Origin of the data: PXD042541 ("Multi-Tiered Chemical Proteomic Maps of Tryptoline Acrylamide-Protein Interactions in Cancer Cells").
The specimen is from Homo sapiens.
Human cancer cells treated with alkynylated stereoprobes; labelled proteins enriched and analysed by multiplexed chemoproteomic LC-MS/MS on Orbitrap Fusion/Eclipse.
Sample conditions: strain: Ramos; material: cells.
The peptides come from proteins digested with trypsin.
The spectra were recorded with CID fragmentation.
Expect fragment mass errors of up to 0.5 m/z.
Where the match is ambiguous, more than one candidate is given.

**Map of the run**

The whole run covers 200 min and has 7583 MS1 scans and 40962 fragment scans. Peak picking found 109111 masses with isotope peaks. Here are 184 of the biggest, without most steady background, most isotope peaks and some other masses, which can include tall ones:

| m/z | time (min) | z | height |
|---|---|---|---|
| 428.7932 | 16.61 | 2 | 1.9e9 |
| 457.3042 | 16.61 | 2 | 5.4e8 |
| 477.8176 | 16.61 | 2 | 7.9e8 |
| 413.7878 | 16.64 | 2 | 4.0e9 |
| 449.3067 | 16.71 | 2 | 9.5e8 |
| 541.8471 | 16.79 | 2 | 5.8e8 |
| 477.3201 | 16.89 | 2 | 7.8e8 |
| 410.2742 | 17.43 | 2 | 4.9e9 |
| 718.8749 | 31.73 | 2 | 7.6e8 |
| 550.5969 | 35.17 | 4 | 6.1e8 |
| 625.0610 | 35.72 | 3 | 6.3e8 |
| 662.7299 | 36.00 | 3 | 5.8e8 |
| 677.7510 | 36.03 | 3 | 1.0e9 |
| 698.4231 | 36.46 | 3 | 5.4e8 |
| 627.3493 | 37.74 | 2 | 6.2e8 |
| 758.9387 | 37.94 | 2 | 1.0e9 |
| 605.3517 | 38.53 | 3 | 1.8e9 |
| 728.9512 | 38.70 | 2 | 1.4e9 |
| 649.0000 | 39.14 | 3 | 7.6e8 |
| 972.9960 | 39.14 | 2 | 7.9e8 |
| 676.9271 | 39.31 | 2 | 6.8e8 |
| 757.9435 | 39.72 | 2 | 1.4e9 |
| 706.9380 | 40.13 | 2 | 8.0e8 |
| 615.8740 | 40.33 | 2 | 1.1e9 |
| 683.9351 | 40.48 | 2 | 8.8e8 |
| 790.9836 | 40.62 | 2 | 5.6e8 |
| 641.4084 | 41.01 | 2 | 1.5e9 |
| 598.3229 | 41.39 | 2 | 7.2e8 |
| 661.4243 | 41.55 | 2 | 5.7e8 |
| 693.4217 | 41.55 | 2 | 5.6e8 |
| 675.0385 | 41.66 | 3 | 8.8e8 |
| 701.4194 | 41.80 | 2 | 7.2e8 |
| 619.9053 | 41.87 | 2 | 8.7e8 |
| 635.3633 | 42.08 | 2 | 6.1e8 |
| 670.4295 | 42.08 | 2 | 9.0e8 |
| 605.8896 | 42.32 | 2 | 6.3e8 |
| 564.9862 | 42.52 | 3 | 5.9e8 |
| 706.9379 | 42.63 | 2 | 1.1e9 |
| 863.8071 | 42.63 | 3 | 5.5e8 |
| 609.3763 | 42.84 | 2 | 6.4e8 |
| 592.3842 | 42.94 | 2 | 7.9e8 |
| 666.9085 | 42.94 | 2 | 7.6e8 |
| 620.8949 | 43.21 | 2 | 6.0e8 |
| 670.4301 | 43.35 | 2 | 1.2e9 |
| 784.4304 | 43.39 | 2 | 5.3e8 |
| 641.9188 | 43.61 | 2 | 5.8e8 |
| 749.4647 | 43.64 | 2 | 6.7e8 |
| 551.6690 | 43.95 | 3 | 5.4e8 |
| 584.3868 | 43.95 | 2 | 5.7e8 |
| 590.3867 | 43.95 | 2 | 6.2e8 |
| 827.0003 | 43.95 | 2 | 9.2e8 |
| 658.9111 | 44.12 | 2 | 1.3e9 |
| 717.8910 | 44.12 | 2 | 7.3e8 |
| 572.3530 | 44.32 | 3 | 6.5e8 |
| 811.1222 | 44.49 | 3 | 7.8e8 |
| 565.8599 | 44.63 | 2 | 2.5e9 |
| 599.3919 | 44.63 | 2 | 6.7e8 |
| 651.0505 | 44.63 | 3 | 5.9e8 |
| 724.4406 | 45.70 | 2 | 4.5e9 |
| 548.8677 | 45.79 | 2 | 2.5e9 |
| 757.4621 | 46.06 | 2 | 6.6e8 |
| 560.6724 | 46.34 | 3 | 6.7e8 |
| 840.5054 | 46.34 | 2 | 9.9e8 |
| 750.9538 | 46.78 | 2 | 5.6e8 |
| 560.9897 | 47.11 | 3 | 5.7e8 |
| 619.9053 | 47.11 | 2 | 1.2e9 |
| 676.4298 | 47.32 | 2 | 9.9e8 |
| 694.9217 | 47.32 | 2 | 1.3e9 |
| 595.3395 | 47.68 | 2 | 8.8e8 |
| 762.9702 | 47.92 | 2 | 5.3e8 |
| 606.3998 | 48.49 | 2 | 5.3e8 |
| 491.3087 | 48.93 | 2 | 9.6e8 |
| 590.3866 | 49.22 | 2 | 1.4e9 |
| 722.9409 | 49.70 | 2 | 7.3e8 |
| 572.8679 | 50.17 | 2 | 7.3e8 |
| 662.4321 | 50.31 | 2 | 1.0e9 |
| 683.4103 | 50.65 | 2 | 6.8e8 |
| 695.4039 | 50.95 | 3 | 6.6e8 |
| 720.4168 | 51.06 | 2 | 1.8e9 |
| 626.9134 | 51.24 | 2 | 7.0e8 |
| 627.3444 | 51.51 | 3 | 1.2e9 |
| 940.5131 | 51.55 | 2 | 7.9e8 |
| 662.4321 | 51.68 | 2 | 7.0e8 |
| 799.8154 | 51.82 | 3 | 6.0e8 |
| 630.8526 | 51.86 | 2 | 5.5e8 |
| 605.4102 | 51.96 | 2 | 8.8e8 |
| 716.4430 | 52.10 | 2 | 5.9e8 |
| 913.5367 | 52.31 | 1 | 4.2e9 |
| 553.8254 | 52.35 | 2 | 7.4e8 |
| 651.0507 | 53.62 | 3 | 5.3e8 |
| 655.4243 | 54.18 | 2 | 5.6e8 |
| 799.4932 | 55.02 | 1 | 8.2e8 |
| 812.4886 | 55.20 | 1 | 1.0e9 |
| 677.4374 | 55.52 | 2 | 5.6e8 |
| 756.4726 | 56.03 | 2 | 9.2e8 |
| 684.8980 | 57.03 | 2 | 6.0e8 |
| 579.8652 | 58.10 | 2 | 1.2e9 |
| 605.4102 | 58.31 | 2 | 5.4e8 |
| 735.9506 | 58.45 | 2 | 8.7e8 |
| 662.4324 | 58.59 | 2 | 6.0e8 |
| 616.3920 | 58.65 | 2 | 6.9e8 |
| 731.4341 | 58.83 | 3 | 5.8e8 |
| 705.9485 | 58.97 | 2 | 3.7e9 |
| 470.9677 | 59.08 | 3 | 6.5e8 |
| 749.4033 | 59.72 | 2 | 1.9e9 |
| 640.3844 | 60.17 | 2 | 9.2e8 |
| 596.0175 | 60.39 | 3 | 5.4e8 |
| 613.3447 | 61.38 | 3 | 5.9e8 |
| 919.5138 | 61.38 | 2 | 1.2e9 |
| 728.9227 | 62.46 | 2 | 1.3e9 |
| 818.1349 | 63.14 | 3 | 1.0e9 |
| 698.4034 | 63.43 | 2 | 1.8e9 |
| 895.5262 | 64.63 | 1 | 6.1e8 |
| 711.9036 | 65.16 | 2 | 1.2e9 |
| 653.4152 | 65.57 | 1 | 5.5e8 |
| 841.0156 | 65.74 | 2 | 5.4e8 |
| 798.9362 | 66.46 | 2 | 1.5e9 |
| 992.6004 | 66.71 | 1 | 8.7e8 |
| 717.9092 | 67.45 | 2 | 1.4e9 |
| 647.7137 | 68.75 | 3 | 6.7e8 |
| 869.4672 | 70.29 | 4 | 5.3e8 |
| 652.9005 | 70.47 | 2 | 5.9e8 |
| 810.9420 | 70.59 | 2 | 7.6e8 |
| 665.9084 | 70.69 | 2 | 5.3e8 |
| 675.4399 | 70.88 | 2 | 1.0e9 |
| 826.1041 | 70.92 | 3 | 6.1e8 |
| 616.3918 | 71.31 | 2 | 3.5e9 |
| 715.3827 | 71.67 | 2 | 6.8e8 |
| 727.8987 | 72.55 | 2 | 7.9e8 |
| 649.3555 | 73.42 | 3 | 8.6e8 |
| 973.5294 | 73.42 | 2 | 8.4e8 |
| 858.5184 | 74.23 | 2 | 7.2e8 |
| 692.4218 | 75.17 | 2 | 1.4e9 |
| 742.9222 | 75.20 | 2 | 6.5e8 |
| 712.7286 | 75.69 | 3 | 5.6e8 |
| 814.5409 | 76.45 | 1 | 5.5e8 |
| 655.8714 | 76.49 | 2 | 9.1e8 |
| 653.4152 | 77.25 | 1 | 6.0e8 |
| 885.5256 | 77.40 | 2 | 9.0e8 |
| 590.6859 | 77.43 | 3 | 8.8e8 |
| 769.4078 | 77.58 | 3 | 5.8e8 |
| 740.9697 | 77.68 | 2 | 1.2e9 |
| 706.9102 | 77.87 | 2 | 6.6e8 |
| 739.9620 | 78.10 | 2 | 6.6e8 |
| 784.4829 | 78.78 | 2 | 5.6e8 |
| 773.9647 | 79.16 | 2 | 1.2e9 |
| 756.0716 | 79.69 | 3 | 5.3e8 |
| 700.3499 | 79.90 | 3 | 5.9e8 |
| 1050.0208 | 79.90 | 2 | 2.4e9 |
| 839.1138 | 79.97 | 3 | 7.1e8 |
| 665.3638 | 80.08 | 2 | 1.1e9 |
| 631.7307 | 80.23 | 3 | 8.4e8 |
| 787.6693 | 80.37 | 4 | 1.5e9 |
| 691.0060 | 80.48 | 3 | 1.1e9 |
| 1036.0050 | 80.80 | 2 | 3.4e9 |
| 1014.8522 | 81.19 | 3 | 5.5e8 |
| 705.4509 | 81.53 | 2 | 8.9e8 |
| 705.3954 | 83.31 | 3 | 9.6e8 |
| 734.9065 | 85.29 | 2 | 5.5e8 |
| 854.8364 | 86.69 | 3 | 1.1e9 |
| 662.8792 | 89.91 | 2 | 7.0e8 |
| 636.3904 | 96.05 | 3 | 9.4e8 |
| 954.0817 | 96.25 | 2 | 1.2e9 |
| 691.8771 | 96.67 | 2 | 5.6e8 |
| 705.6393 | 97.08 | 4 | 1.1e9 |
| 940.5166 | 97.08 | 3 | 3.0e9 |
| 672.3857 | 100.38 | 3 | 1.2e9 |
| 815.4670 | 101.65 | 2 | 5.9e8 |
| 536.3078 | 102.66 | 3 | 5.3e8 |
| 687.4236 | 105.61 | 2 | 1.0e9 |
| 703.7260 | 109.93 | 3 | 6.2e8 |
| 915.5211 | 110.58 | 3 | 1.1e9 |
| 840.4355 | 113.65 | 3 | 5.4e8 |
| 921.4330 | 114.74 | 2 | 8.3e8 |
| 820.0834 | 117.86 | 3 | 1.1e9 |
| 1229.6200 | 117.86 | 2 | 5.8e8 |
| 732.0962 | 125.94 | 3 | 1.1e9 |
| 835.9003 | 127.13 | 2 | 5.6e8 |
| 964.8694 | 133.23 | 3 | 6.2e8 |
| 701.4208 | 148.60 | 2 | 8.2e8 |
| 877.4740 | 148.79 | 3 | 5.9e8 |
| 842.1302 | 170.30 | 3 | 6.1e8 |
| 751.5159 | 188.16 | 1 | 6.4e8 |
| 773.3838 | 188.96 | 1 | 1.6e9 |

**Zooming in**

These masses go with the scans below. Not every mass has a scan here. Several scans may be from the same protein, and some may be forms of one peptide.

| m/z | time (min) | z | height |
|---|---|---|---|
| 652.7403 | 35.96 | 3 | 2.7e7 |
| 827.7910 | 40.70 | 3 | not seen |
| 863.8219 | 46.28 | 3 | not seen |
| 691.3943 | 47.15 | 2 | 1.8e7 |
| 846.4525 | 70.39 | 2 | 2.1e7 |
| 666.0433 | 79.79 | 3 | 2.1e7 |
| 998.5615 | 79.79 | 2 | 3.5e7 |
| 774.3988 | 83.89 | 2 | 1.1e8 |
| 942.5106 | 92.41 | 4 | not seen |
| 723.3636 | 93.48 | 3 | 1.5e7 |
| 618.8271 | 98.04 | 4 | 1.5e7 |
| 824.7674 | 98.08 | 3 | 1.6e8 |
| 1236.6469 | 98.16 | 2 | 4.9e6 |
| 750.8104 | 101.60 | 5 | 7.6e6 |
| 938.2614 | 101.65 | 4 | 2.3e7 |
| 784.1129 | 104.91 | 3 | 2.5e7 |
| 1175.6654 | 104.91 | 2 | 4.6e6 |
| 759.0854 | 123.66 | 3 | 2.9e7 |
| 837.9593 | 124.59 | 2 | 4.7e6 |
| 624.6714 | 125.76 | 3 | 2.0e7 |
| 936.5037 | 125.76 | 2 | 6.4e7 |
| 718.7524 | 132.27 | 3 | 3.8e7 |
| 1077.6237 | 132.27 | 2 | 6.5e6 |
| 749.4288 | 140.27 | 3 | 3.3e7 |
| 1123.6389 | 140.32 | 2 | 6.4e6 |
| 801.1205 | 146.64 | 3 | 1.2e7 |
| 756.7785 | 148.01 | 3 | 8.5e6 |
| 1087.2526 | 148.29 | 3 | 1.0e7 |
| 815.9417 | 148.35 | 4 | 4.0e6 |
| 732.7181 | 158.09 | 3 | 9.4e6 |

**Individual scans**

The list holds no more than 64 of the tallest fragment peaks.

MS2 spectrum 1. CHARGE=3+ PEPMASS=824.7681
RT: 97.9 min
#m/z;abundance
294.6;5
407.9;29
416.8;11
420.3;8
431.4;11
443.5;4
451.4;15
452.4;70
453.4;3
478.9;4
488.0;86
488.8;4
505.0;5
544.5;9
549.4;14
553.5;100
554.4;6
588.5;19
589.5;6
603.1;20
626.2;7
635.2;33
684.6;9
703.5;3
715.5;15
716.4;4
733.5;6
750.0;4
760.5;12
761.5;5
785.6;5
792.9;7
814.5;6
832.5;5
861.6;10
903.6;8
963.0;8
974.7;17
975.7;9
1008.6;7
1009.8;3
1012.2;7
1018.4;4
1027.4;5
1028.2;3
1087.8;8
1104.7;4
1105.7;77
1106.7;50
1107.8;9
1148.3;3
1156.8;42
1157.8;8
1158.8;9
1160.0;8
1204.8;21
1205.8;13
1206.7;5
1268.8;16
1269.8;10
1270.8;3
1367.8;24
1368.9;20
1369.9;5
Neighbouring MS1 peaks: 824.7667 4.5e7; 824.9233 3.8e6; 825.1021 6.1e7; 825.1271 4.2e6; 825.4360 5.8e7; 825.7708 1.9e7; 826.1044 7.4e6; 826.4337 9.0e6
Candidates: {"[TMTpro]-DEPSVAAMVYPFTGDHK[TMTpro]": 0.99}
Protein: ATP-citrate synthase (ACLY, P53396)
Peak identities: 451.4: y1 +K[TMTpro], 588.5: y2 +H, 703.5: y3 +D, 760.5: y4 +G, 861.6: y5 +T, 431.4: y5++, 1008.6: y6 +F, 505.0: y6++, 1268.8: y8 +YP, 635.2: y8++, 750.0: y10++ +MV, 785.6: y11++ +A, 1027.4: y16++, 420.3: b1 +[TMTpro]-D, 549.4: b2 +E, 733.5: b4 +PS, 832.5: b5 +V, 416.8: b5++, 903.6: b6 +A, 452.4: b6++, 974.7: b7 +A, 488.0: b7++, 553.5: b8++ +M, 1204.8: b9 +V, 603.1: b9++, 715.5: b4-H2O, 814.5: b5-H2O, 684.6: y9++ or b10++, 1105.7: y7 or b8, 1367.8: y9 or b10, 589.5: y2 M+1, 716.4: b4-H2O M+1, 761.5: y4 M+1, 975.7: b7 M+1, 1205.8: b9 M+1, 1269.8: y8 M+1

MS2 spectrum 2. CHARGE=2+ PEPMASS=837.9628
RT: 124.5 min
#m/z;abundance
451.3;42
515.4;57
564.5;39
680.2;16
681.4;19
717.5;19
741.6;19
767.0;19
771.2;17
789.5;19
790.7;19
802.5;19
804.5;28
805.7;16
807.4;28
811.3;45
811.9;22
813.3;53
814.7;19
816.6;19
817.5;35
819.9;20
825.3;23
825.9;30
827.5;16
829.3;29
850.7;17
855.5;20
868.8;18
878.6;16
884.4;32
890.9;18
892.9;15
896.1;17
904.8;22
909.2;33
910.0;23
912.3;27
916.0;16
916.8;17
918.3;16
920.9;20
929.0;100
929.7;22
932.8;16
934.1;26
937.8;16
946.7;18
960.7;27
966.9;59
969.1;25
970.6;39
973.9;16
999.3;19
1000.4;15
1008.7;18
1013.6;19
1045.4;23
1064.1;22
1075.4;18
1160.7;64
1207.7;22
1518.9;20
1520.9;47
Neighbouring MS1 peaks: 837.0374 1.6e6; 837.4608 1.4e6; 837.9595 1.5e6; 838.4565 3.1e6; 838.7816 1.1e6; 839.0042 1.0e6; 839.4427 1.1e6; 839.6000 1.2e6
Candidates: none found

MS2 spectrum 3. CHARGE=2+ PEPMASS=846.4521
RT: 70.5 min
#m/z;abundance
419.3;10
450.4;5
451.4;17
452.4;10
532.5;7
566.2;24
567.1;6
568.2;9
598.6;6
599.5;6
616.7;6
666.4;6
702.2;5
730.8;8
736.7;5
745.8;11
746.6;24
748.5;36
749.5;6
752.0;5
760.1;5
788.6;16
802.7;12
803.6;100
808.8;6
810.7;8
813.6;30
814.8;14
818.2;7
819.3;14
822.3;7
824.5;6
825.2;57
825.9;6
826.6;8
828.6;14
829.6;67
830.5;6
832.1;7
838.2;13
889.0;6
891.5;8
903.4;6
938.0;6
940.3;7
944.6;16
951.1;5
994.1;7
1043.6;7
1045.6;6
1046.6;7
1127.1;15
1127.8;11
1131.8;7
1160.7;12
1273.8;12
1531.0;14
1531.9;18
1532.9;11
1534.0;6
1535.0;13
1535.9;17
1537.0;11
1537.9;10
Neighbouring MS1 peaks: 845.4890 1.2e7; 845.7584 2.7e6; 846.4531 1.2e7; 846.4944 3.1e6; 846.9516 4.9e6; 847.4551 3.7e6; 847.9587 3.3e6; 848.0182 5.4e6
Candidates: {"[TMTpro]-NLSEVPQC[Carbamidomethyl]VWR": 0.90}
Protein: Leucine-rich repeat-containing protein 40 (LRRC40, Q9H9A6)
Peak identities: 944.6: y7, 1160.7: y9 +SE, 1273.8: y10 +L, 419.3: b1 +[TMTpro]-N, 532.5: b2 +L, 828.6: y6-NH3, 829.6: b5-H2O, 748.5: y5 or b4, 830.5: b5-H2O M+1

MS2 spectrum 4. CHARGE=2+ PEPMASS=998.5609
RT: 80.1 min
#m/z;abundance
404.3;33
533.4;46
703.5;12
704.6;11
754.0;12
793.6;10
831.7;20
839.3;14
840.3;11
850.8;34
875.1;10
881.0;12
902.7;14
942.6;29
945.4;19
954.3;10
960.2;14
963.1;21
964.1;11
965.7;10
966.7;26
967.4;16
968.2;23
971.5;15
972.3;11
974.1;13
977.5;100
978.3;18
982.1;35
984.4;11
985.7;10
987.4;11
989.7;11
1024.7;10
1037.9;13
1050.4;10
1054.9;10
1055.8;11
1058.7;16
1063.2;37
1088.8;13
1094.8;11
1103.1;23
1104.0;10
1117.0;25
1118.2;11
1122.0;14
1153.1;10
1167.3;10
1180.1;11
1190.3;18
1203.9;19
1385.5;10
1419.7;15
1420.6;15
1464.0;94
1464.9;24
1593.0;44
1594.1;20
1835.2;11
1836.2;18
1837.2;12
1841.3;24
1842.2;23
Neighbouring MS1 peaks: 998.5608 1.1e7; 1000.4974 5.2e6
Candidates: {"[TMTpro]-VEPYSLTAQQSSLIR": 0.99}
Protein: E3 ubiquitin-protein ligase UHRF1 (UHRF1, Q96T88)
Peak identities: 703.5: y6, 831.7: y7 +Q, 902.7: y8 +A, 1117.0: y10 +LT, 1203.9: y11 +S, 1464.0: y13 +PY, 1593.0: y14 +E, 404.3: b1 +[TMTpro]-V, 533.4: b2 +E, 793.6: b4 +PY, 1094.8: b7 +SLT, 985.7: y9-H2O, 965.7: a6, 989.7: parent-H2O++, 1118.2: y10 M+1, 1464.9: y13 M+1, 1594.1: y14 M+1

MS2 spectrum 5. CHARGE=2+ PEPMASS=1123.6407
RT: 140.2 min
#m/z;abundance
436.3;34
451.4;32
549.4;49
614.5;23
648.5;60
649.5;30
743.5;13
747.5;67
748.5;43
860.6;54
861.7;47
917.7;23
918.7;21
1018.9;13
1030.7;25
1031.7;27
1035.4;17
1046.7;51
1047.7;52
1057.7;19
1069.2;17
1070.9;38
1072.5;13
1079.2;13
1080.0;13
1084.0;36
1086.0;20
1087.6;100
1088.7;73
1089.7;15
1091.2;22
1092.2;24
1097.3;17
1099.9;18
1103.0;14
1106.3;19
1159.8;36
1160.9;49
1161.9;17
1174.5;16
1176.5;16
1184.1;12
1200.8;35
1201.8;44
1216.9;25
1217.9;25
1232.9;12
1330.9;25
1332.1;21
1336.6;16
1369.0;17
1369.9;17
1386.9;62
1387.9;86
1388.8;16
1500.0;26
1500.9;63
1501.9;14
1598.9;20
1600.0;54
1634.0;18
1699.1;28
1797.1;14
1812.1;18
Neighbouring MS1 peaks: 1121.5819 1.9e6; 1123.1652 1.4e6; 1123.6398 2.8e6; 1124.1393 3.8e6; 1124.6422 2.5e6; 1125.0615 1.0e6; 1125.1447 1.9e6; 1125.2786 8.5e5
Candidates: {"[TMTpro]-MIVVLGEIGGTEEYK[TMTpro]": 0.99}
Protein: ATP-citrate synthase (ACLY, P53396)
Peak identities: 451.4: y1 +K[TMTpro], 614.5: y2 +Y, 743.5: y3 +E, 1030.7: y6 +GTE, 1087.6: y7 +G, 1200.8: y8 +I, 1386.9: y10 +GE, 1500.0: y11 +L, 1598.9: y12 +V, 436.3: b1 +[TMTpro]-M, 549.4: b2 +I, 648.5: b3 +V, 747.5: b4 +V, 860.6: b5 +L, 917.7: b6 +G, 1046.7: b7 +E, 1159.8: b8 +I, 1216.9: b9 +G, 649.5: b3 M+1, 1088.7: y7 M+1

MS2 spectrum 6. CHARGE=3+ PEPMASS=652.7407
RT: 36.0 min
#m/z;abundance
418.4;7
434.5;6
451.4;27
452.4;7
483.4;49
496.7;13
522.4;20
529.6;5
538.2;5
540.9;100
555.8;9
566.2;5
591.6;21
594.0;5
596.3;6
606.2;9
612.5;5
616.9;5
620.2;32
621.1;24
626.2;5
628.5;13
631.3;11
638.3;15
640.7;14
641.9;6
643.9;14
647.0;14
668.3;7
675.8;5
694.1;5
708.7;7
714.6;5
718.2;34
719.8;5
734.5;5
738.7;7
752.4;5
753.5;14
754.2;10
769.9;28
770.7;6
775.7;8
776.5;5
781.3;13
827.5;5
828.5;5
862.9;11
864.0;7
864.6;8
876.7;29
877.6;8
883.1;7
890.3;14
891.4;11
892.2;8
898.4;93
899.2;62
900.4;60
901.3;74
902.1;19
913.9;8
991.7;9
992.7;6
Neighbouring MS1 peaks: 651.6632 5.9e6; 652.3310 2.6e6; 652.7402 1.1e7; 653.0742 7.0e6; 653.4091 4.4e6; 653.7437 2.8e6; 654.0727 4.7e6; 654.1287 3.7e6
Candidates: {"[TMTpro]-IK[TMTpro]DDTGPVAK[TMTpro]": 0.99}
Protein: Twinkle mtDNA helicase (TWNK, Q96RR1)
Peak identities: 451.4: y1 +K[TMTpro], 522.4: y2 +A, 775.7: y5 +GPV, 876.7: y6 +T, 991.7: y7 +D, 769.9: y9++ +K[TMTpro]D, 418.4: b1 +[TMTpro]-I, 483.4: b3++ +K[TMTpro]D, 540.9: b4++ +D, 591.6: b5++ +T, 620.2: b6++ +G, 718.2: b8++ +PV, 753.5: b9++ +A, 647.0: parent-H2O+++, 452.4: y1 M+1, 776.5: y5 M+1, 877.6: y6 M+1, 992.7: y7 M+1

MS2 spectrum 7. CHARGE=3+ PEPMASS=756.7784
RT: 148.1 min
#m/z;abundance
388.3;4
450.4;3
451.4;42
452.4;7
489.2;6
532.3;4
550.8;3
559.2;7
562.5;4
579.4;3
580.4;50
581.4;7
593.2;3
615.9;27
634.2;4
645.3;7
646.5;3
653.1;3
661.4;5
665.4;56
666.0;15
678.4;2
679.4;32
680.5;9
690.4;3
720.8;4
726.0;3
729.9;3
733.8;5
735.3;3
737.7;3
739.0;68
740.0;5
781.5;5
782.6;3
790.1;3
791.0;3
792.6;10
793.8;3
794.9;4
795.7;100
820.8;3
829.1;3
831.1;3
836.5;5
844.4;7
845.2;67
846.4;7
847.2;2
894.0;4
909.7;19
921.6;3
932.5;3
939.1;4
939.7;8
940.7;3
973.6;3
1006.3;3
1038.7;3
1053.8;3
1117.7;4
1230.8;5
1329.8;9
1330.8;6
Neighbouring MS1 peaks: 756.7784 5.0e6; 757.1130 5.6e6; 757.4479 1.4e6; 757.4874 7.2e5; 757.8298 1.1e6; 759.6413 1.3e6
Candidates: {"[TMTpro]-NILNENDIVFIVEK[TMTpro]": 0.99}
Protein: Protein zwilch homolog (ZWILCH, Q9H900)
Peak identities: 451.4: y1 +K[TMTpro], 580.4: y2 +E, 679.4: y3 +V, 792.6: y4 +I, 939.7: y5 +F, 1038.7: y6 +V, 532.3: b2 +[TMTpro]-NI, 1117.7: b7, 1230.8: b8 +I, 615.9: b8++, 1329.8: b9 +V, 665.4: b9++, 739.0: b10++ +F, 795.7: b11++ +I, 845.2: b12++ +V, 909.7: b13++ +E, 562.5: y2-H2O, 452.4: y1 M+1, 581.4: y2 M+1, 680.5: y3 M+1, 793.8: y4 M+1, 940.7: y5 M+1, 1330.8: b9 M+1

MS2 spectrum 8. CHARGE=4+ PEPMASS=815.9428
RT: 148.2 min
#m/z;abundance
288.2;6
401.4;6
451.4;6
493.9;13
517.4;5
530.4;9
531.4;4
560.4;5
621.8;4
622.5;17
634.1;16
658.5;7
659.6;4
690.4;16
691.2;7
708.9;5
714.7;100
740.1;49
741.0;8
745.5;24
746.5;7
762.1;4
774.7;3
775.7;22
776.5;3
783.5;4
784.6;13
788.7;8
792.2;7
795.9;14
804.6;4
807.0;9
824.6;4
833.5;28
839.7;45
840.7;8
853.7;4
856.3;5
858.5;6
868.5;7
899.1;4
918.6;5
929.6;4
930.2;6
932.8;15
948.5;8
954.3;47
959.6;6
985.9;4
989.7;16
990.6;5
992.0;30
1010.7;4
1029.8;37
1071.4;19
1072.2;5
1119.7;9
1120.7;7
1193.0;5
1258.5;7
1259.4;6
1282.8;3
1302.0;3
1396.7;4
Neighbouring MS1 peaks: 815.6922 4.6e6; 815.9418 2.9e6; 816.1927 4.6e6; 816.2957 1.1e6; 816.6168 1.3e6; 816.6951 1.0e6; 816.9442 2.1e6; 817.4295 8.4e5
Candidates: {"[TMTpro]-VDK[TMTpro]DAELVAQWNYC[Carbamidomethyl]TLSQEILR at M+1": 0.99}
Protein: Replication termination factor 2 (RTF2, Q9BY42)
Peak identities: 288.2: y2 +LR, 401.4: y3 +I, 530.4: y4 +E, 658.5: y5 +Q, 745.5: y6 +S, 858.5: y7 +L, 959.6: y8 +T, 1119.7: y9 +C[Carbamidomethyl], 1282.8: y10 +Y, 1396.7: y11 +N, 792.2: y12++ +W, 634.1: b6++, 740.1: b8++ +LV, 775.7: b9++ +A, 839.7: b10++ +Q, 932.8: b11++ +W, 989.7: b12++ +N, 1071.4: b13++ +Y, 1258.5: b16++ +C[Carbamidomethyl]TL, 1302.0: b17++ +S, 690.4: b7++ or y11-NH3++, 531.4: y4 M+1, 659.6: y5 M+1, 746.5: y6 M+1

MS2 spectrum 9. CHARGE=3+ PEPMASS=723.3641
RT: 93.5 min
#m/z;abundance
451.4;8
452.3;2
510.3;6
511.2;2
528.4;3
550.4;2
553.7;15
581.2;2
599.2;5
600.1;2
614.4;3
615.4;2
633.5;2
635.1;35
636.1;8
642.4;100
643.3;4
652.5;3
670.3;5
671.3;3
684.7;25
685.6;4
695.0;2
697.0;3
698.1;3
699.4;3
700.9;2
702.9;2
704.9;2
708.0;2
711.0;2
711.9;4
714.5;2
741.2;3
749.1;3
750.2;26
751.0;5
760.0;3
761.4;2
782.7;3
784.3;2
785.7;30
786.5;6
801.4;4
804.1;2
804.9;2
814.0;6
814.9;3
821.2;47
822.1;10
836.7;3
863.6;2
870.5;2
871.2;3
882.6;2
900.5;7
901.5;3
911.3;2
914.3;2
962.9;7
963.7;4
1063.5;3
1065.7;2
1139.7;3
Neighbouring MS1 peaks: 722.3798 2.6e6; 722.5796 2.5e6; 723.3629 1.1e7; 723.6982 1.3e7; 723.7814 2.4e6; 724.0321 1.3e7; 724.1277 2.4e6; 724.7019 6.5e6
Relative to scan 1, the neutral mass is about 304.21 Da lighter. Shared peaks include scan 1's y1, y8++, y10++ and y11++. Shifted by that mass: scan 1's b5 to 528.4, b6 to 599.2, b7 to 670.3, b9 to 900.5.
Candidates: {"DEPSVAAMVYPFTGDHK[TMTpro]": 0.99}
Protein: ATP-citrate synthase (ACLY, P53396)
Peak identities: 451.4: y1 +K[TMTpro], 553.7: y7++, 635.1: y8++ +Y, 684.7: y9++ +V, 750.2: y10++ +M, 785.7: y11++ +A, 821.2: y12++ +A, 870.5: y13++ +V, 642.4: y15+++ +PS, 528.4: b5, 599.2: b6 +A, 670.3: b7 +A, 801.4: b8 +M, 900.5: b9 +V, 1063.5: b10 +Y, 510.3: b5-H2O, 452.3: y1 M+1, 511.2: b5-H2O M+1, 600.1: b6 M+1, 671.3: b7 M+1, 901.5: b9 M+1

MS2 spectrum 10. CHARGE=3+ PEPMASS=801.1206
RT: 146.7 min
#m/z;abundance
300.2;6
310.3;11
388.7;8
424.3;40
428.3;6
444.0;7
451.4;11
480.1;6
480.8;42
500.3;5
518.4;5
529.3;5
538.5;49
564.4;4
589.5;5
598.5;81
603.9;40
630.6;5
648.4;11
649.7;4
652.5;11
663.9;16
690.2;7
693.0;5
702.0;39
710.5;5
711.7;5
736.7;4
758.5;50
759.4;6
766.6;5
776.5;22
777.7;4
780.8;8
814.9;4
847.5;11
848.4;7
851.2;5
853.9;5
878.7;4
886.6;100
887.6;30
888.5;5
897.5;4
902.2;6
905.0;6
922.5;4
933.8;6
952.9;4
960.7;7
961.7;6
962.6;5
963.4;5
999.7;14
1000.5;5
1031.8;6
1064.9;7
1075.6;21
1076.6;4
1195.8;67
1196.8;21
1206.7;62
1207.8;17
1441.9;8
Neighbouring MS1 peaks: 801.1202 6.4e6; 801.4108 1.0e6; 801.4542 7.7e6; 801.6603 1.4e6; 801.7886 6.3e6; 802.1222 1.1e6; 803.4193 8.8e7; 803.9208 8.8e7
Candidates: {"[TMTpro]-ETLQALDMPVLPVTATEIR": 0.99}
Protein: Twinkle mtDNA helicase (TWNK, Q96RR1)
Peak identities: 518.4: y4, 886.6: y8, 444.0: y8++, 999.7: y9 +L, 1195.8: y11 +PV, 598.5: y11++, 663.9: y12++ +M, 1441.9: y13 +D, 648.4: b3 +[TMTpro]-ETL, 776.5: b4 +Q, 847.5: b5 +A, 424.3: b5++, 960.7: b6 +L, 480.8: b6++, 1075.6: b7 +D, 538.5: b7++, 1206.7: b8 +M, 603.9: b8++, 652.5: b9++ +P, 702.0: b10++ +V, 693.0: b10-H2O++, 758.5: b11++ or b4-H2O, 848.4: b5 M+1, 887.6: y8 M+1, 1000.5: y9 M+1, 1076.6: b7 M+1, 1196.8: y11 M+1, 1207.8: b8 M+1

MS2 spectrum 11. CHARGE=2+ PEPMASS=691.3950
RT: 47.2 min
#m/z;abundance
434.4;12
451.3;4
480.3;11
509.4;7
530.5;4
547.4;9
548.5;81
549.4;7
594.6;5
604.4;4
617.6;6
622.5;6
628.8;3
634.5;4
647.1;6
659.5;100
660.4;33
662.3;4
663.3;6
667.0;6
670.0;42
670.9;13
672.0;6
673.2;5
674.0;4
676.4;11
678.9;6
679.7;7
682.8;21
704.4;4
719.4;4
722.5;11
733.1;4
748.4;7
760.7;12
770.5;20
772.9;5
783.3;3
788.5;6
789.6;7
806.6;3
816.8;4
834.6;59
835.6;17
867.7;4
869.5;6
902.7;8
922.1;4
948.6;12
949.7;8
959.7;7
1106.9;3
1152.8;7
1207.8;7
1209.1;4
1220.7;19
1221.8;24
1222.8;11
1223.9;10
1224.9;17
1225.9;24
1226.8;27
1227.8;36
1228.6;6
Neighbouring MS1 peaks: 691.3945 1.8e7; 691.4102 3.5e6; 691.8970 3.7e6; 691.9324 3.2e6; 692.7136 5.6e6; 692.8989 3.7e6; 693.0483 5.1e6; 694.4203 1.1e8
Candidates: {"[TMTpro]-ELIQNGFTR": 0.99}
Protein: CDK2-associated and cullin domain-containing protein 1 (CACUL1, Q86Y37)
Peak identities: 480.3: y4, 722.5: y6 +QN, 948.6: y8 +LI, 434.4: b1 +[TMTpro]-E, 547.4: b2 +L, 788.5: b4 +IQ, 902.7: b5 +N, 959.7: b6 +G, 1106.9: b7 +F, 1207.8: b8 +T, 704.4: y6-H2O, 770.5: b4-H2O, 760.7: a4, 682.8: parent-H2O++, 949.7: y8 M+1

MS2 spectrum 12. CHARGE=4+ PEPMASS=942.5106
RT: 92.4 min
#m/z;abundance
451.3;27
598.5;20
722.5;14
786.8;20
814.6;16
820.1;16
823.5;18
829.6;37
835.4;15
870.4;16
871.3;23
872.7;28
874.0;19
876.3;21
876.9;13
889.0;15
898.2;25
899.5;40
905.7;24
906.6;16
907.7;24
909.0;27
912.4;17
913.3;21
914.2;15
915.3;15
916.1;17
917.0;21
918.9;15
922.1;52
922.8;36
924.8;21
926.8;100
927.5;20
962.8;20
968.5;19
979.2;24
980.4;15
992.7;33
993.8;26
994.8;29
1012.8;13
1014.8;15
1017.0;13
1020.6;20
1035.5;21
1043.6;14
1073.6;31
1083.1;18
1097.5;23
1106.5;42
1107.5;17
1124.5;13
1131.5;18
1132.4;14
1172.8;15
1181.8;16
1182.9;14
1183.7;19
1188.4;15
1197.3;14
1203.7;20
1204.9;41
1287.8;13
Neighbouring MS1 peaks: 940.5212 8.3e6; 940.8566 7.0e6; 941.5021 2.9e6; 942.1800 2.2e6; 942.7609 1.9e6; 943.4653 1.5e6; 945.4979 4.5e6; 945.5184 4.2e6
Candidates: {"[TMTpro]-DGQM[Oxidation]LPGEDEPLHALVTANTMENVK[TMTpro]K[TMTpro] at M+1": 0.70, "[TMTpro]-DGQM[Oxidation]LPGEDEPLHALVTANTMEN[Deamidated]VK[TMTpro]K[TMTpro]": 0.10}
Protein: Splicing factor 1 (SF1, Q15637), if the peptide is right
Peak identities (best match): 451.3: y1 +K[TMTpro], 872.7: y10++, 922.1: y11++ +V, 870.4: b13++, 962.8: b15++ +AL, 1073.6: y14-H2O++, 1131.5: b8-NH3, 1132.4: b8-NH3 M+1

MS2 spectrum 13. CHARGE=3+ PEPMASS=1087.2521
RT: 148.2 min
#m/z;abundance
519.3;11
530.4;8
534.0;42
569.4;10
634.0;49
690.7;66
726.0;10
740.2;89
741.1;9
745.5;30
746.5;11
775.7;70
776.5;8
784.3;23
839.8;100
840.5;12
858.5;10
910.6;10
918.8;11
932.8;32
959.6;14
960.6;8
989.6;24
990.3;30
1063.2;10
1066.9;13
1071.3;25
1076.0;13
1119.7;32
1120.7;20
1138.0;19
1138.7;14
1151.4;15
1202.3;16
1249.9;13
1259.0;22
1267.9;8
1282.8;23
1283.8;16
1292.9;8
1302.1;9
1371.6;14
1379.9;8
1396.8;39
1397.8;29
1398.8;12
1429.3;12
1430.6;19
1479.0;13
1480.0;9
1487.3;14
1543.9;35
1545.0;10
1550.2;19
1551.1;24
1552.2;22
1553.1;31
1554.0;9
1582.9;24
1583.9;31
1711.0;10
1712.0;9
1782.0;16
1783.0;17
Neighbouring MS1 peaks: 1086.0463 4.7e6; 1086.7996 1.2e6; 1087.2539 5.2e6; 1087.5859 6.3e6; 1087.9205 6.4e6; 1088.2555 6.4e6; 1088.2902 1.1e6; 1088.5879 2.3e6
Candidates: {"[TMTpro]-VDK[TMTpro]DAELVAQWNYC[Carbamidomethyl]TLSQEILR": 0.99}
Protein: Replication termination factor 2 (RTF2, Q9BY42)
Peak identities: 530.4: y4, 745.5: y6 +SQ, 858.5: y7 +L, 959.6: y8 +T, 1119.7: y9 +C[Carbamidomethyl], 1282.8: y10 +Y, 1396.8: y11 +N, 1582.9: y12 +W, 1711.0: y13 +Q, 1782.0: y14 +A, 1371.6: y20++, 519.3: b2 +[TMTpro]-VD, 534.0: b4++ +K[TMTpro]D, 569.4: b5++ +A, 634.0: b6++ +E, 1379.9: b7 +L, 690.7: b7++, 1479.0: b8 +V, 740.2: b8++, 775.7: b9++ +A, 839.8: b10++ +Q, 932.8: b11++ +W, 989.6: b12++ +N, 1071.3: b13++ +Y, 1151.4: b14++ +C[Carbamidomethyl], 1302.1: b17++ +TLS, 1430.6: b19++ +QE, 1487.3: b20++ +I, 840.5: y7-H2O, 1292.9: b17-H2O++, 746.5: y6 M+1, 960.6: y8 M+1, 1120.7: y9 M+1, 1283.8: y10 M+1, 1397.8: y11 M+1, 1480.0: b8 M+1, 1712.0: y13 M+1, 1783.0: y14 M+1

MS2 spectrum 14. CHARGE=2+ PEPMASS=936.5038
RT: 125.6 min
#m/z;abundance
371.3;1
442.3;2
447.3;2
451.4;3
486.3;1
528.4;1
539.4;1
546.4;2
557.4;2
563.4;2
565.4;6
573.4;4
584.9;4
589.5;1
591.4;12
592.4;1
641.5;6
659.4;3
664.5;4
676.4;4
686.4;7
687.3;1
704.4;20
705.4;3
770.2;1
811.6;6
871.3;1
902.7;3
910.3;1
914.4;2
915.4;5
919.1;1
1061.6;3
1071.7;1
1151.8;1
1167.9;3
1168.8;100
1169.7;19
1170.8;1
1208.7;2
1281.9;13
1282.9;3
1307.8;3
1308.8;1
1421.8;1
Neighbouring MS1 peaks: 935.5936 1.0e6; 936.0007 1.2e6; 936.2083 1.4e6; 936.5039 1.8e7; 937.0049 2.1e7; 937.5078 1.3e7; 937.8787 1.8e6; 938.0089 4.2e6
Candidates: {"AFDSGIIPMEFVNK[TMTpro]": 0.99}
Protein: ATP-citrate synthase (ACLY, P53396)
Peak identities: 451.4: y1 +K[TMTpro], 565.4: y2 +N, 664.5: y3 +V, 811.6: y4 +F, 1071.7: y6 +ME, 1168.8: y7 +P, 584.9: y7++, 1281.9: y8 +I, 641.5: y8++, 591.4: b6, 704.4: b7 +I, 1061.6: b10 +PME, 1208.7: b11 +F, 1307.8: b12 +V, 1421.8: b13 +N, 573.4: b6-H2O, 686.4: b7-H2O, 914.4: b9-H2O, 676.4: a7, 592.4: b6 M+1, 687.3: b7-H2O M+1, 705.4: b7 M+1, 1169.7: y7 M+1, 1282.9: y8 M+1, 1308.8: b12 M+1

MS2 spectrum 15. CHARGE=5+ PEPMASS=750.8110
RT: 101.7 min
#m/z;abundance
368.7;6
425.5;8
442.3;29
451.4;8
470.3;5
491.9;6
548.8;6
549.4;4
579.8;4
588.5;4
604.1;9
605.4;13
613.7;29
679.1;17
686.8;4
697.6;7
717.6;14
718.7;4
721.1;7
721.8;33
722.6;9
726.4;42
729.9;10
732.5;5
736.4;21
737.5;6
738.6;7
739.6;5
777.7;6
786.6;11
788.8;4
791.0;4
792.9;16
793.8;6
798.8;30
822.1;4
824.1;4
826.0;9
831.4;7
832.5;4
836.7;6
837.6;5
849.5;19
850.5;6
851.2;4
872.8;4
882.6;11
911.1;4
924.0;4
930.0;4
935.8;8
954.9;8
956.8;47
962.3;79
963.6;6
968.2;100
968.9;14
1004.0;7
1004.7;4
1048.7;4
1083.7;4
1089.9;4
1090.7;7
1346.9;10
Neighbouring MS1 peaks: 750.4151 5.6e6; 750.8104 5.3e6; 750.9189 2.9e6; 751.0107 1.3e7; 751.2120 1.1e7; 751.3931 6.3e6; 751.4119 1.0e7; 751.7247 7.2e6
Candidates: {"[TMTpro]-DGQMLPGEDEPLHALVTANTMENVK[TMTpro]K[TMTpro]": 0.99}
Protein: Splicing factor 1 (SF1, Q15637)
Peak identities: 451.4: y1 +K[TMTpro], 442.3: y2++ +K[TMTpro], 491.9: y3++ +V, 613.7: y5++ +EN, 679.1: y6++ +M, 729.9: y7++ +T, 822.1: y9++ +AN, 968.2: y21+++, 605.4: b3 +[TMTpro]-DGQ, 736.4: b4 +M, 849.5: b5 +L, 954.9: b15++, 1004.0: b16++ +V, 831.4: b5-H2O, 786.6: y8++ or y16-H2O+++, 737.5: b4 M+1, 850.5: b5 M+1

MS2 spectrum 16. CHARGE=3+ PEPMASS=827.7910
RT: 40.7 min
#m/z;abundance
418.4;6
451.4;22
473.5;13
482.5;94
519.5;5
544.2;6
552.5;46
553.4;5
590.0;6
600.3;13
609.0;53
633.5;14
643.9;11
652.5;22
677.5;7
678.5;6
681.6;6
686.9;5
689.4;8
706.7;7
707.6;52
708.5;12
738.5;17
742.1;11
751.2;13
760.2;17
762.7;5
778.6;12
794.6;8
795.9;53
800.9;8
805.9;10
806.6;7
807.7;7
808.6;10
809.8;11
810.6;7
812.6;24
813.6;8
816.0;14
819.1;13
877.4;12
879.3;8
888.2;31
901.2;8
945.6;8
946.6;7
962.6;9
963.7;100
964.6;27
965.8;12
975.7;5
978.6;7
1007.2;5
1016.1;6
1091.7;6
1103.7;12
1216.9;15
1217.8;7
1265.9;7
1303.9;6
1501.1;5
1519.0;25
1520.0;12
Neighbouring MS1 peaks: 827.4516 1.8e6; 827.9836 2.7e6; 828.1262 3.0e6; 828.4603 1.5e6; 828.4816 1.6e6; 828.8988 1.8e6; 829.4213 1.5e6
Candidates: {"[TMTpro]-LTSTPGNQISSQPQGETK[TMTpro]": 0.99}
Protein: DNA helicase MCM9 (MCM9, Q9NXL9)
Peak identities: 451.4: y1 +K[TMTpro], 552.5: y2 +T, 681.6: y3 +E, 738.5: y4 +G, 963.7: y6 +PQ, 482.5: y6++, 1091.7: y7 +Q, 590.0: y8++ +S, 633.5: y9++ +S, 888.2: y14++, 418.4: b1 +[TMTpro]-L, 519.5: b2 +T, 707.6: b4 +ST, 975.7: b7 +PGN, 1103.7: b8 +Q, 1216.9: b9 +I, 609.0: b9++, 1303.9: b10 +S, 652.5: b10++, 1519.0: b12 +SQ, 760.2: b12++, 808.6: b13++ +P, 901.2: b15++ +QG, 1016.1: b17++ +ET, 945.6: y6-H2O, 751.2: b12-H2O++, 1007.2: b17-H2O++, 553.4: y2 M+1, 708.5: b4 M+1, 964.6: y6 M+1, 1217.8: b9 M+1, 1520.0: b12 M+1

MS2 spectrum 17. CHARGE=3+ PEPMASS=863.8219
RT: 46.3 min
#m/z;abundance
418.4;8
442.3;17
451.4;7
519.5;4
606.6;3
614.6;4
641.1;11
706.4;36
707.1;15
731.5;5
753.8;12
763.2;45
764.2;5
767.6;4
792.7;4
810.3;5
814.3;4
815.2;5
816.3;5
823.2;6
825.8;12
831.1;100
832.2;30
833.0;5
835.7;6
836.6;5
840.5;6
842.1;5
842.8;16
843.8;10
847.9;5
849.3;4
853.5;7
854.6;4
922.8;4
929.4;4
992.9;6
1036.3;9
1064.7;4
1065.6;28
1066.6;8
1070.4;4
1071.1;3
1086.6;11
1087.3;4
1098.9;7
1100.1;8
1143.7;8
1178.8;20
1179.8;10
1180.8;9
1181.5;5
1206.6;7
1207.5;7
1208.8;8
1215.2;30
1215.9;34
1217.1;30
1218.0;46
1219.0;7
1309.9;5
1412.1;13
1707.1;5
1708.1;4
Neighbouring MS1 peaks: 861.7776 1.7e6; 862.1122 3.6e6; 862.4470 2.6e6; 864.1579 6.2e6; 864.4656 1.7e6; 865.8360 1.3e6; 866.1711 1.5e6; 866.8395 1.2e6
Candidates: {"[TMTpro]-LTSSC[Carbamidomethyl]PDLPSQTDK[TMTpro]K[TMTpro]": 0.99}
Protein: Syntaxin-17 (STX17, P56962)
Peak identities: 451.4: y1 +K[TMTpro], 442.3: y2++ +K[TMTpro], 614.6: y5++ +QTD, 1412.1: y7 +PS, 706.4: y7++, 763.2: y8++ +L, 992.9: y12++, 1036.3: y13++ +S, 1086.6: y14++ +T, 418.4: b1 +[TMTpro]-L, 519.5: b2 +T, 606.6: b3 +S, 853.5: b5 +SC[Carbamidomethyl], 1065.6: b7 +PD, 1178.8: b8 +L, 1070.4: b14++, 854.6: b5 M+1, 1066.6: b7 M+1, 1179.8: b8 M+1

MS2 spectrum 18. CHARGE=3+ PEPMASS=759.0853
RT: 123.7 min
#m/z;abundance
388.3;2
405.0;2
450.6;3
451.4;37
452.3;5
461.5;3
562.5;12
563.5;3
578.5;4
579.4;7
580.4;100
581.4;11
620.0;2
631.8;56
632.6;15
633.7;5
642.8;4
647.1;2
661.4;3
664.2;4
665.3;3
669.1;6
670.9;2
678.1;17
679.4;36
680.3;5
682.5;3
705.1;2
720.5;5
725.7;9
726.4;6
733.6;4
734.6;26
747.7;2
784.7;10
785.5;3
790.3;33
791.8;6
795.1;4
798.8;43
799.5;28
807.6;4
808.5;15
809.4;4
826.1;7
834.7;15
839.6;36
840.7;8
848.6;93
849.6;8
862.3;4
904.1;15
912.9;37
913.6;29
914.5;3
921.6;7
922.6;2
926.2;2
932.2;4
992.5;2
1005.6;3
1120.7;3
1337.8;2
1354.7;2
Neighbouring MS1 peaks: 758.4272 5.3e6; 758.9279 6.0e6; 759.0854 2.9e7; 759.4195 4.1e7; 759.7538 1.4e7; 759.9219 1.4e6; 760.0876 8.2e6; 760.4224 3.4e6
Candidates: {"QHFPATPLLDYALEVEK[TMTpro]": 0.99}
Protein: ATP-citrate synthase (ACLY, P53396)
Peak identities: 451.4: y1 +K[TMTpro], 580.4: y2 +E, 679.4: y3 +V, 808.5: y4 +E, 921.6: y5 +L, 578.5: y7++ +YA, 932.2: y14++, 682.5: b6, 1120.7: b10, 1354.7: b12 +YA, 678.1: b12++, 734.6: b13++ +L, 798.8: b14++ +E, 848.6: b15++ +V, 912.9: b16++ +E, 562.5: y2-H2O, 661.4: y3-H2O, 725.7: b13-H2O++, 904.1: b16-H2O++, 452.3: y1 M+1, 563.5: y2-H2O M+1, 680.3: y3 M+1, 809.4: y4 M+1, 922.6: y5 M+1

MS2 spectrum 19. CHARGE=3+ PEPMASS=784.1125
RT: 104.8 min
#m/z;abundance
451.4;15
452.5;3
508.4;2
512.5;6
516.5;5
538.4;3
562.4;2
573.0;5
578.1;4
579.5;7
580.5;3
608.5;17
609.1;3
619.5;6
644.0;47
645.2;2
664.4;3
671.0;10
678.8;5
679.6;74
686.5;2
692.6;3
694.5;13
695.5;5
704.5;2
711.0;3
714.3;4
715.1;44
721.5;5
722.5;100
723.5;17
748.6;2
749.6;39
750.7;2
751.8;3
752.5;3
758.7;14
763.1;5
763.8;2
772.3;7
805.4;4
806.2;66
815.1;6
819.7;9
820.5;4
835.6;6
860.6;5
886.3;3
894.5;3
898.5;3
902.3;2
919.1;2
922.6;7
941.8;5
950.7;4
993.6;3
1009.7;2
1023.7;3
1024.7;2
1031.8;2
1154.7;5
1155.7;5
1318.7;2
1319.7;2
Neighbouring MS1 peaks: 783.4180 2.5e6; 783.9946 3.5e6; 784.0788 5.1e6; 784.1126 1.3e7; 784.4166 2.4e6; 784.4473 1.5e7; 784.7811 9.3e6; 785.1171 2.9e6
Candidates: {"[TMTpro]-GGTVPADLEAAAASLPSSK[TMTpro]": 0.90}
Protein: Mitotic spindle assembly checkpoint protein MAD1 (MAD1L1, Q9Y6D9)
Peak identities: 451.4: y1 +K[TMTpro], 538.4: y2 +S, 722.5: y4 +PS, 835.6: y5 +L, 922.6: y6 +S, 993.6: y7 +A, 619.5: b4, 573.0: b9++, 644.0: b11++ +AA, 679.6: b12++ +A, 715.1: b13++ +A, 758.7: b14++ +S, 815.1: b15++ +L, 704.5: y4-H2O, 749.6: b14-H2O++, 806.2: b15-H2O++, 608.5: b10++ or y3-NH3, 452.5: y1 M+1, 723.5: y4 M+1

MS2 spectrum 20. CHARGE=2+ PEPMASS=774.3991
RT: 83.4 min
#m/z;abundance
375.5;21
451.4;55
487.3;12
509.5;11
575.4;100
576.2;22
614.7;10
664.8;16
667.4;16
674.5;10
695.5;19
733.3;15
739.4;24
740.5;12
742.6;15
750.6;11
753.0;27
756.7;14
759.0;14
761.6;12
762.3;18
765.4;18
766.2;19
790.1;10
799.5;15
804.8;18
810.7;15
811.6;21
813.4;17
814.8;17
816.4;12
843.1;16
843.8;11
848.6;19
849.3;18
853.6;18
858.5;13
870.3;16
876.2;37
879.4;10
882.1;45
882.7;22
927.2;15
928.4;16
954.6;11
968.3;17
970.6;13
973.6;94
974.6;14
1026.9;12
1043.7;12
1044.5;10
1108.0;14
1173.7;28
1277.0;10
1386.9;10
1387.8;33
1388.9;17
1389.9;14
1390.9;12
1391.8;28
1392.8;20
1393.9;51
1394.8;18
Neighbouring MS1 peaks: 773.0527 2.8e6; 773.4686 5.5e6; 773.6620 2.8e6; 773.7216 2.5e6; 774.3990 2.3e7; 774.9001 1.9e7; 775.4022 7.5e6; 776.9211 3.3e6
Candidates: {"[TMTpro]-GFWYDAEISR": 0.99}
Protein: E3 ubiquitin-protein ligase UHRF1 (UHRF1, Q96T88)
Peak identities: 375.5: y3 +ISR, 575.4: y5 +AE, 853.6: y7 +YD, 509.5: b2 +[TMTpro]-GF, 695.5: b3 +W, 858.5: b4 +Y, 973.6: b5 +D, 1173.7: b7 +AE, 487.3: y4-NH3, 667.4: a3, 765.4: parent-H2O++, 974.6: b5 M+1

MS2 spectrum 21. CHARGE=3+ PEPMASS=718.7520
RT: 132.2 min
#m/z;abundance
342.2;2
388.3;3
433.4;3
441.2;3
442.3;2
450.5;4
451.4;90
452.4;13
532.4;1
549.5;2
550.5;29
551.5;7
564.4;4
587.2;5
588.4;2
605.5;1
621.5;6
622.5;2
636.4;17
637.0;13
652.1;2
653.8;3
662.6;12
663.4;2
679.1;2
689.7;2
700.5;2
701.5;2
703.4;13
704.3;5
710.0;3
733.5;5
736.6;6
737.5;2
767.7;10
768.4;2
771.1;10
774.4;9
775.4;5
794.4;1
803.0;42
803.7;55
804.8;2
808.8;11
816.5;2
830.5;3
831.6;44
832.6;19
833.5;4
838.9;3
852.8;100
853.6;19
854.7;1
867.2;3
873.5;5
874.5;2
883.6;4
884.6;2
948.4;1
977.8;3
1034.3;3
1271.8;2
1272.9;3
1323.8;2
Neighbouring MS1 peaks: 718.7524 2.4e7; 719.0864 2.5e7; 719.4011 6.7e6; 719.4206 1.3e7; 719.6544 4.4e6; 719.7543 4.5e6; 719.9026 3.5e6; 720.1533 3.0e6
Candidates: {"[TMTpro]-QATLIPDEVFDAVK[TMTpro]": 0.99}
Protein: Leucine-rich repeat-containing protein 40 (LRRC40, Q9H9A6)
Peak identities: 451.4: y1 +K[TMTpro], 550.5: y2 +V, 621.5: y3 +A, 736.6: y4 +D, 883.6: y5 +F, 1323.8: y9, 662.6: y9++, 831.6: b5, 1271.8: b9, 636.4: b9++, 767.7: b11++ +FD, 803.0: b12++ +A, 852.8: b13++ +V, 452.4: y1 M+1, 551.5: y2 M+1, 622.5: y3 M+1, 737.5: y4 M+1, 832.6: b5 M+1, 884.6: y5 M+1

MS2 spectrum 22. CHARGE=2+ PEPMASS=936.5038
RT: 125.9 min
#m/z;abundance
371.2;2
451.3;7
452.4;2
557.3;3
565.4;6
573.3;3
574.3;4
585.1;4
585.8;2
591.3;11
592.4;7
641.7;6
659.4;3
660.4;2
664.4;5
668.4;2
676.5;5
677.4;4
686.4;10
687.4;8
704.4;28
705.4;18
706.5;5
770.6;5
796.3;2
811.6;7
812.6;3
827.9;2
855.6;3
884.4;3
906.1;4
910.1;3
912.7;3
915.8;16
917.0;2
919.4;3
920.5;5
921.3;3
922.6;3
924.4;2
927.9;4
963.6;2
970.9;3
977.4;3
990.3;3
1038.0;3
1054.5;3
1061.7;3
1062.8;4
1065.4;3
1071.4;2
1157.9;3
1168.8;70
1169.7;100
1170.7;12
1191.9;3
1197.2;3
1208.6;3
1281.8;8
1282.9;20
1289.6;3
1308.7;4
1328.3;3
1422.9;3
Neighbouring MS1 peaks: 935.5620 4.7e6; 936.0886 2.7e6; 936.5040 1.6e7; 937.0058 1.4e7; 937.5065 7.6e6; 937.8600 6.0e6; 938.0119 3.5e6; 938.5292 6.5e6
Same precursor as scan 14 and at about the same time. The peaks in common include scan 14's b10, b11, y1, y2, y3, y4, y7 and y8.
Candidates: {"AFDSGIIPMEFVNK[TMTpro]": 0.99}
Protein: ATP-citrate synthase (ACLY, P53396)
Peak identities: 451.3: y1 +K[TMTpro], 565.4: y2 +N, 664.4: y3 +V, 811.6: y4 +F, 1168.8: y7 +PME, 1281.8: y8 +I, 591.3: b6, 704.4: b7 +I, 1061.7: b10 +PME, 1208.6: b11 +F, 922.6: y5-H2O, 573.3: b6-H2O, 686.4: b7-H2O, 452.4: y1 M+1, 812.6: y4 M+1

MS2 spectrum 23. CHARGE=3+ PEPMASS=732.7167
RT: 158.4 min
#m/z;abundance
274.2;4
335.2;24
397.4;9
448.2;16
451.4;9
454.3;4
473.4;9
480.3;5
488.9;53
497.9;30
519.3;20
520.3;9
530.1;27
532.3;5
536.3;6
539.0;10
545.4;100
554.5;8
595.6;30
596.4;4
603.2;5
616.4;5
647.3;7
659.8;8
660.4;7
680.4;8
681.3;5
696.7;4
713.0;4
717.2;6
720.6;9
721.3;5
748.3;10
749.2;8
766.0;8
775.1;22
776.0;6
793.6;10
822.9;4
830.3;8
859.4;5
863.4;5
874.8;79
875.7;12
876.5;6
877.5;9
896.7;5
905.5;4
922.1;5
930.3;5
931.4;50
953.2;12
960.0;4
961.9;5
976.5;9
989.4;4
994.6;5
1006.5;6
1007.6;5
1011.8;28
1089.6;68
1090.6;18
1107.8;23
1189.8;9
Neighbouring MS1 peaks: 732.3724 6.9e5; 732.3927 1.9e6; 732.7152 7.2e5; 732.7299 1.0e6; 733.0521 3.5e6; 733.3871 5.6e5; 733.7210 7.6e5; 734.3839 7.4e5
Candidates: {"[TMTpro]-NNFLNSLPEEMESLVR": 0.90}
Protein: Leucine-rich repeat-containing protein 40 (LRRC40, Q9H9A6)
Peak identities: 274.2: y2 +VR, 863.4: y7, 1089.6: y9 +PE, 545.4: y9++, 680.4: b3 +[TMTpro]-NNF, 793.6: b4 +L, 397.4: b4++, 994.6: b6 +NS, 497.9: b6++, 1107.8: b7 +L, 554.5: b7++, 905.5: b13++, 1011.8: b15++ +LV, 976.5: b6-H2O, 896.7: b13-H2O++, 953.2: b14-H2O++, 681.3: b3 M+1, 1090.6: y9 M+1

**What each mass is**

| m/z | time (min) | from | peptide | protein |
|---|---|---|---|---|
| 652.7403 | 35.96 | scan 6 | [TMTpro]-IK[TMTpro]DDTGPVAK[TMTpro] | TWNK |
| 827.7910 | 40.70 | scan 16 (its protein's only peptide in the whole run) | [TMTpro]-LTSTPGNQISSQPQGETK[TMTpro] | MCM9 (rests on one peptide) |
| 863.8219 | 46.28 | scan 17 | [TMTpro]-LTSSC[Carbamidomethyl]PDLPSQTDK[TMTpro]K[TMTpro] | STX17 |
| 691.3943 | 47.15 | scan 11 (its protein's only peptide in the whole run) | [TMTpro]-ELIQNGFTR | CACUL1 (rests on one peptide) |
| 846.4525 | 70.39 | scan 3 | [TMTpro]-NLSEVPQC[Carbamidomethyl]VWR | LRRC40 |
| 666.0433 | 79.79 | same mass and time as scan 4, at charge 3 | [TMTpro]-VEPYSLTAQQSSLIR | UHRF1 |
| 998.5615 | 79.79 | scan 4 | [TMTpro]-VEPYSLTAQQSSLIR | UHRF1 |
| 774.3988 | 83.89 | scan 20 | [TMTpro]-GFWYDAEISR | UHRF1 |
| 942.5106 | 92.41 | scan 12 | [TMTpro]-DGQM[Oxidation]LPGEDEPLHALVTANTMENVK[TMTpro]K[TMTpro] at M+1 (uncertain) | SF1, if the peptide is right |
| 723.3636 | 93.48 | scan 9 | DEPSVAAMVYPFTGDHK[TMTpro] | ACLY |
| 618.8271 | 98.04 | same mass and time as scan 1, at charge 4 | [TMTpro]-DEPSVAAMVYPFTGDHK[TMTpro] | ACLY |
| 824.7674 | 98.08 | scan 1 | [TMTpro]-DEPSVAAMVYPFTGDHK[TMTpro] | ACLY |
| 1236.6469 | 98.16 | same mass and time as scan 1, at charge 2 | [TMTpro]-DEPSVAAMVYPFTGDHK[TMTpro] | ACLY |
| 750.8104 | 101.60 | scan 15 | [TMTpro]-DGQMLPGEDEPLHALVTANTMENVK[TMTpro]K[TMTpro] | SF1 |
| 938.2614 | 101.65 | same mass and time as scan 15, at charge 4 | [TMTpro]-DGQMLPGEDEPLHALVTANTMENVK[TMTpro]K[TMTpro] | SF1 |
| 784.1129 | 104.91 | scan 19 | [TMTpro]-GGTVPADLEAAAASLPSSK[TMTpro] | MAD1L1 |
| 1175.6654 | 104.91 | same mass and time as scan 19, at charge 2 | [TMTpro]-GGTVPADLEAAAASLPSSK[TMTpro] | MAD1L1 |
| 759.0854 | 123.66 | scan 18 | QHFPATPLLDYALEVEK[TMTpro] | ACLY |
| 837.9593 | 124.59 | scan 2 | unknown | - |
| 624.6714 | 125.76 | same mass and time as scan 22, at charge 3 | AFDSGIIPMEFVNK[TMTpro] | ACLY |
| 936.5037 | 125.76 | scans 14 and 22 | AFDSGIIPMEFVNK[TMTpro] | ACLY |
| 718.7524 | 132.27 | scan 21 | [TMTpro]-QATLIPDEVFDAVK[TMTpro] | LRRC40 |
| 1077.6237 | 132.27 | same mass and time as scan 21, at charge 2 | [TMTpro]-QATLIPDEVFDAVK[TMTpro] | LRRC40 |
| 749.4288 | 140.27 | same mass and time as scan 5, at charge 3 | [TMTpro]-MIVVLGEIGGTEEYK[TMTpro] | ACLY |
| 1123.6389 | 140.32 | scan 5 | [TMTpro]-MIVVLGEIGGTEEYK[TMTpro] | ACLY |
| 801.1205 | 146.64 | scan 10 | [TMTpro]-ETLQALDMPVLPVTATEIR | TWNK |
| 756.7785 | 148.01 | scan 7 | [TMTpro]-NILNENDIVFIVEK[TMTpro] | ZWILCH |
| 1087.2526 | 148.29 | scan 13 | [TMTpro]-VDK[TMTpro]DAELVAQWNYC[Carbamidomethyl]TLSQEILR | RTF2 |
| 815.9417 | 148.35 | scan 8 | [TMTpro]-VDK[TMTpro]DAELVAQWNYC[Carbamidomethyl]TLSQEILR at M+1 | RTF2 |
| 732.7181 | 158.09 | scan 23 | [TMTpro]-NNFLNSLPEEMESLVR | LRRC40 |

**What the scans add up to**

- Scans 1, 5, 9, 14, 18 and 22: 4 peptides of ATP-citrate synthase (ACLY, P53396). These scans cover residues 522-538, 712-726, 949-962 and 996-1012 of its 1101 residues.
- Scans 3, 21 and 23: 3 peptides of Leucine-rich repeat-containing protein 40 (LRRC40, Q9H9A6). These scans cover residues 47-57, 410-423 and 481-496 of its 602 residues.
- Scans 4 and 20: 2 peptides of E3 ubiquitin-protein ligase UHRF1 (UHRF1, Q96T88). These scans cover residues 236-245 and 671-685 of its 793 residues.
- Scans 6 and 10: 2 peptides of Twinkle mtDNA helicase (TWNK, Q96RR1). These scans cover residues 43-61 and 641-650 of its 684 residues.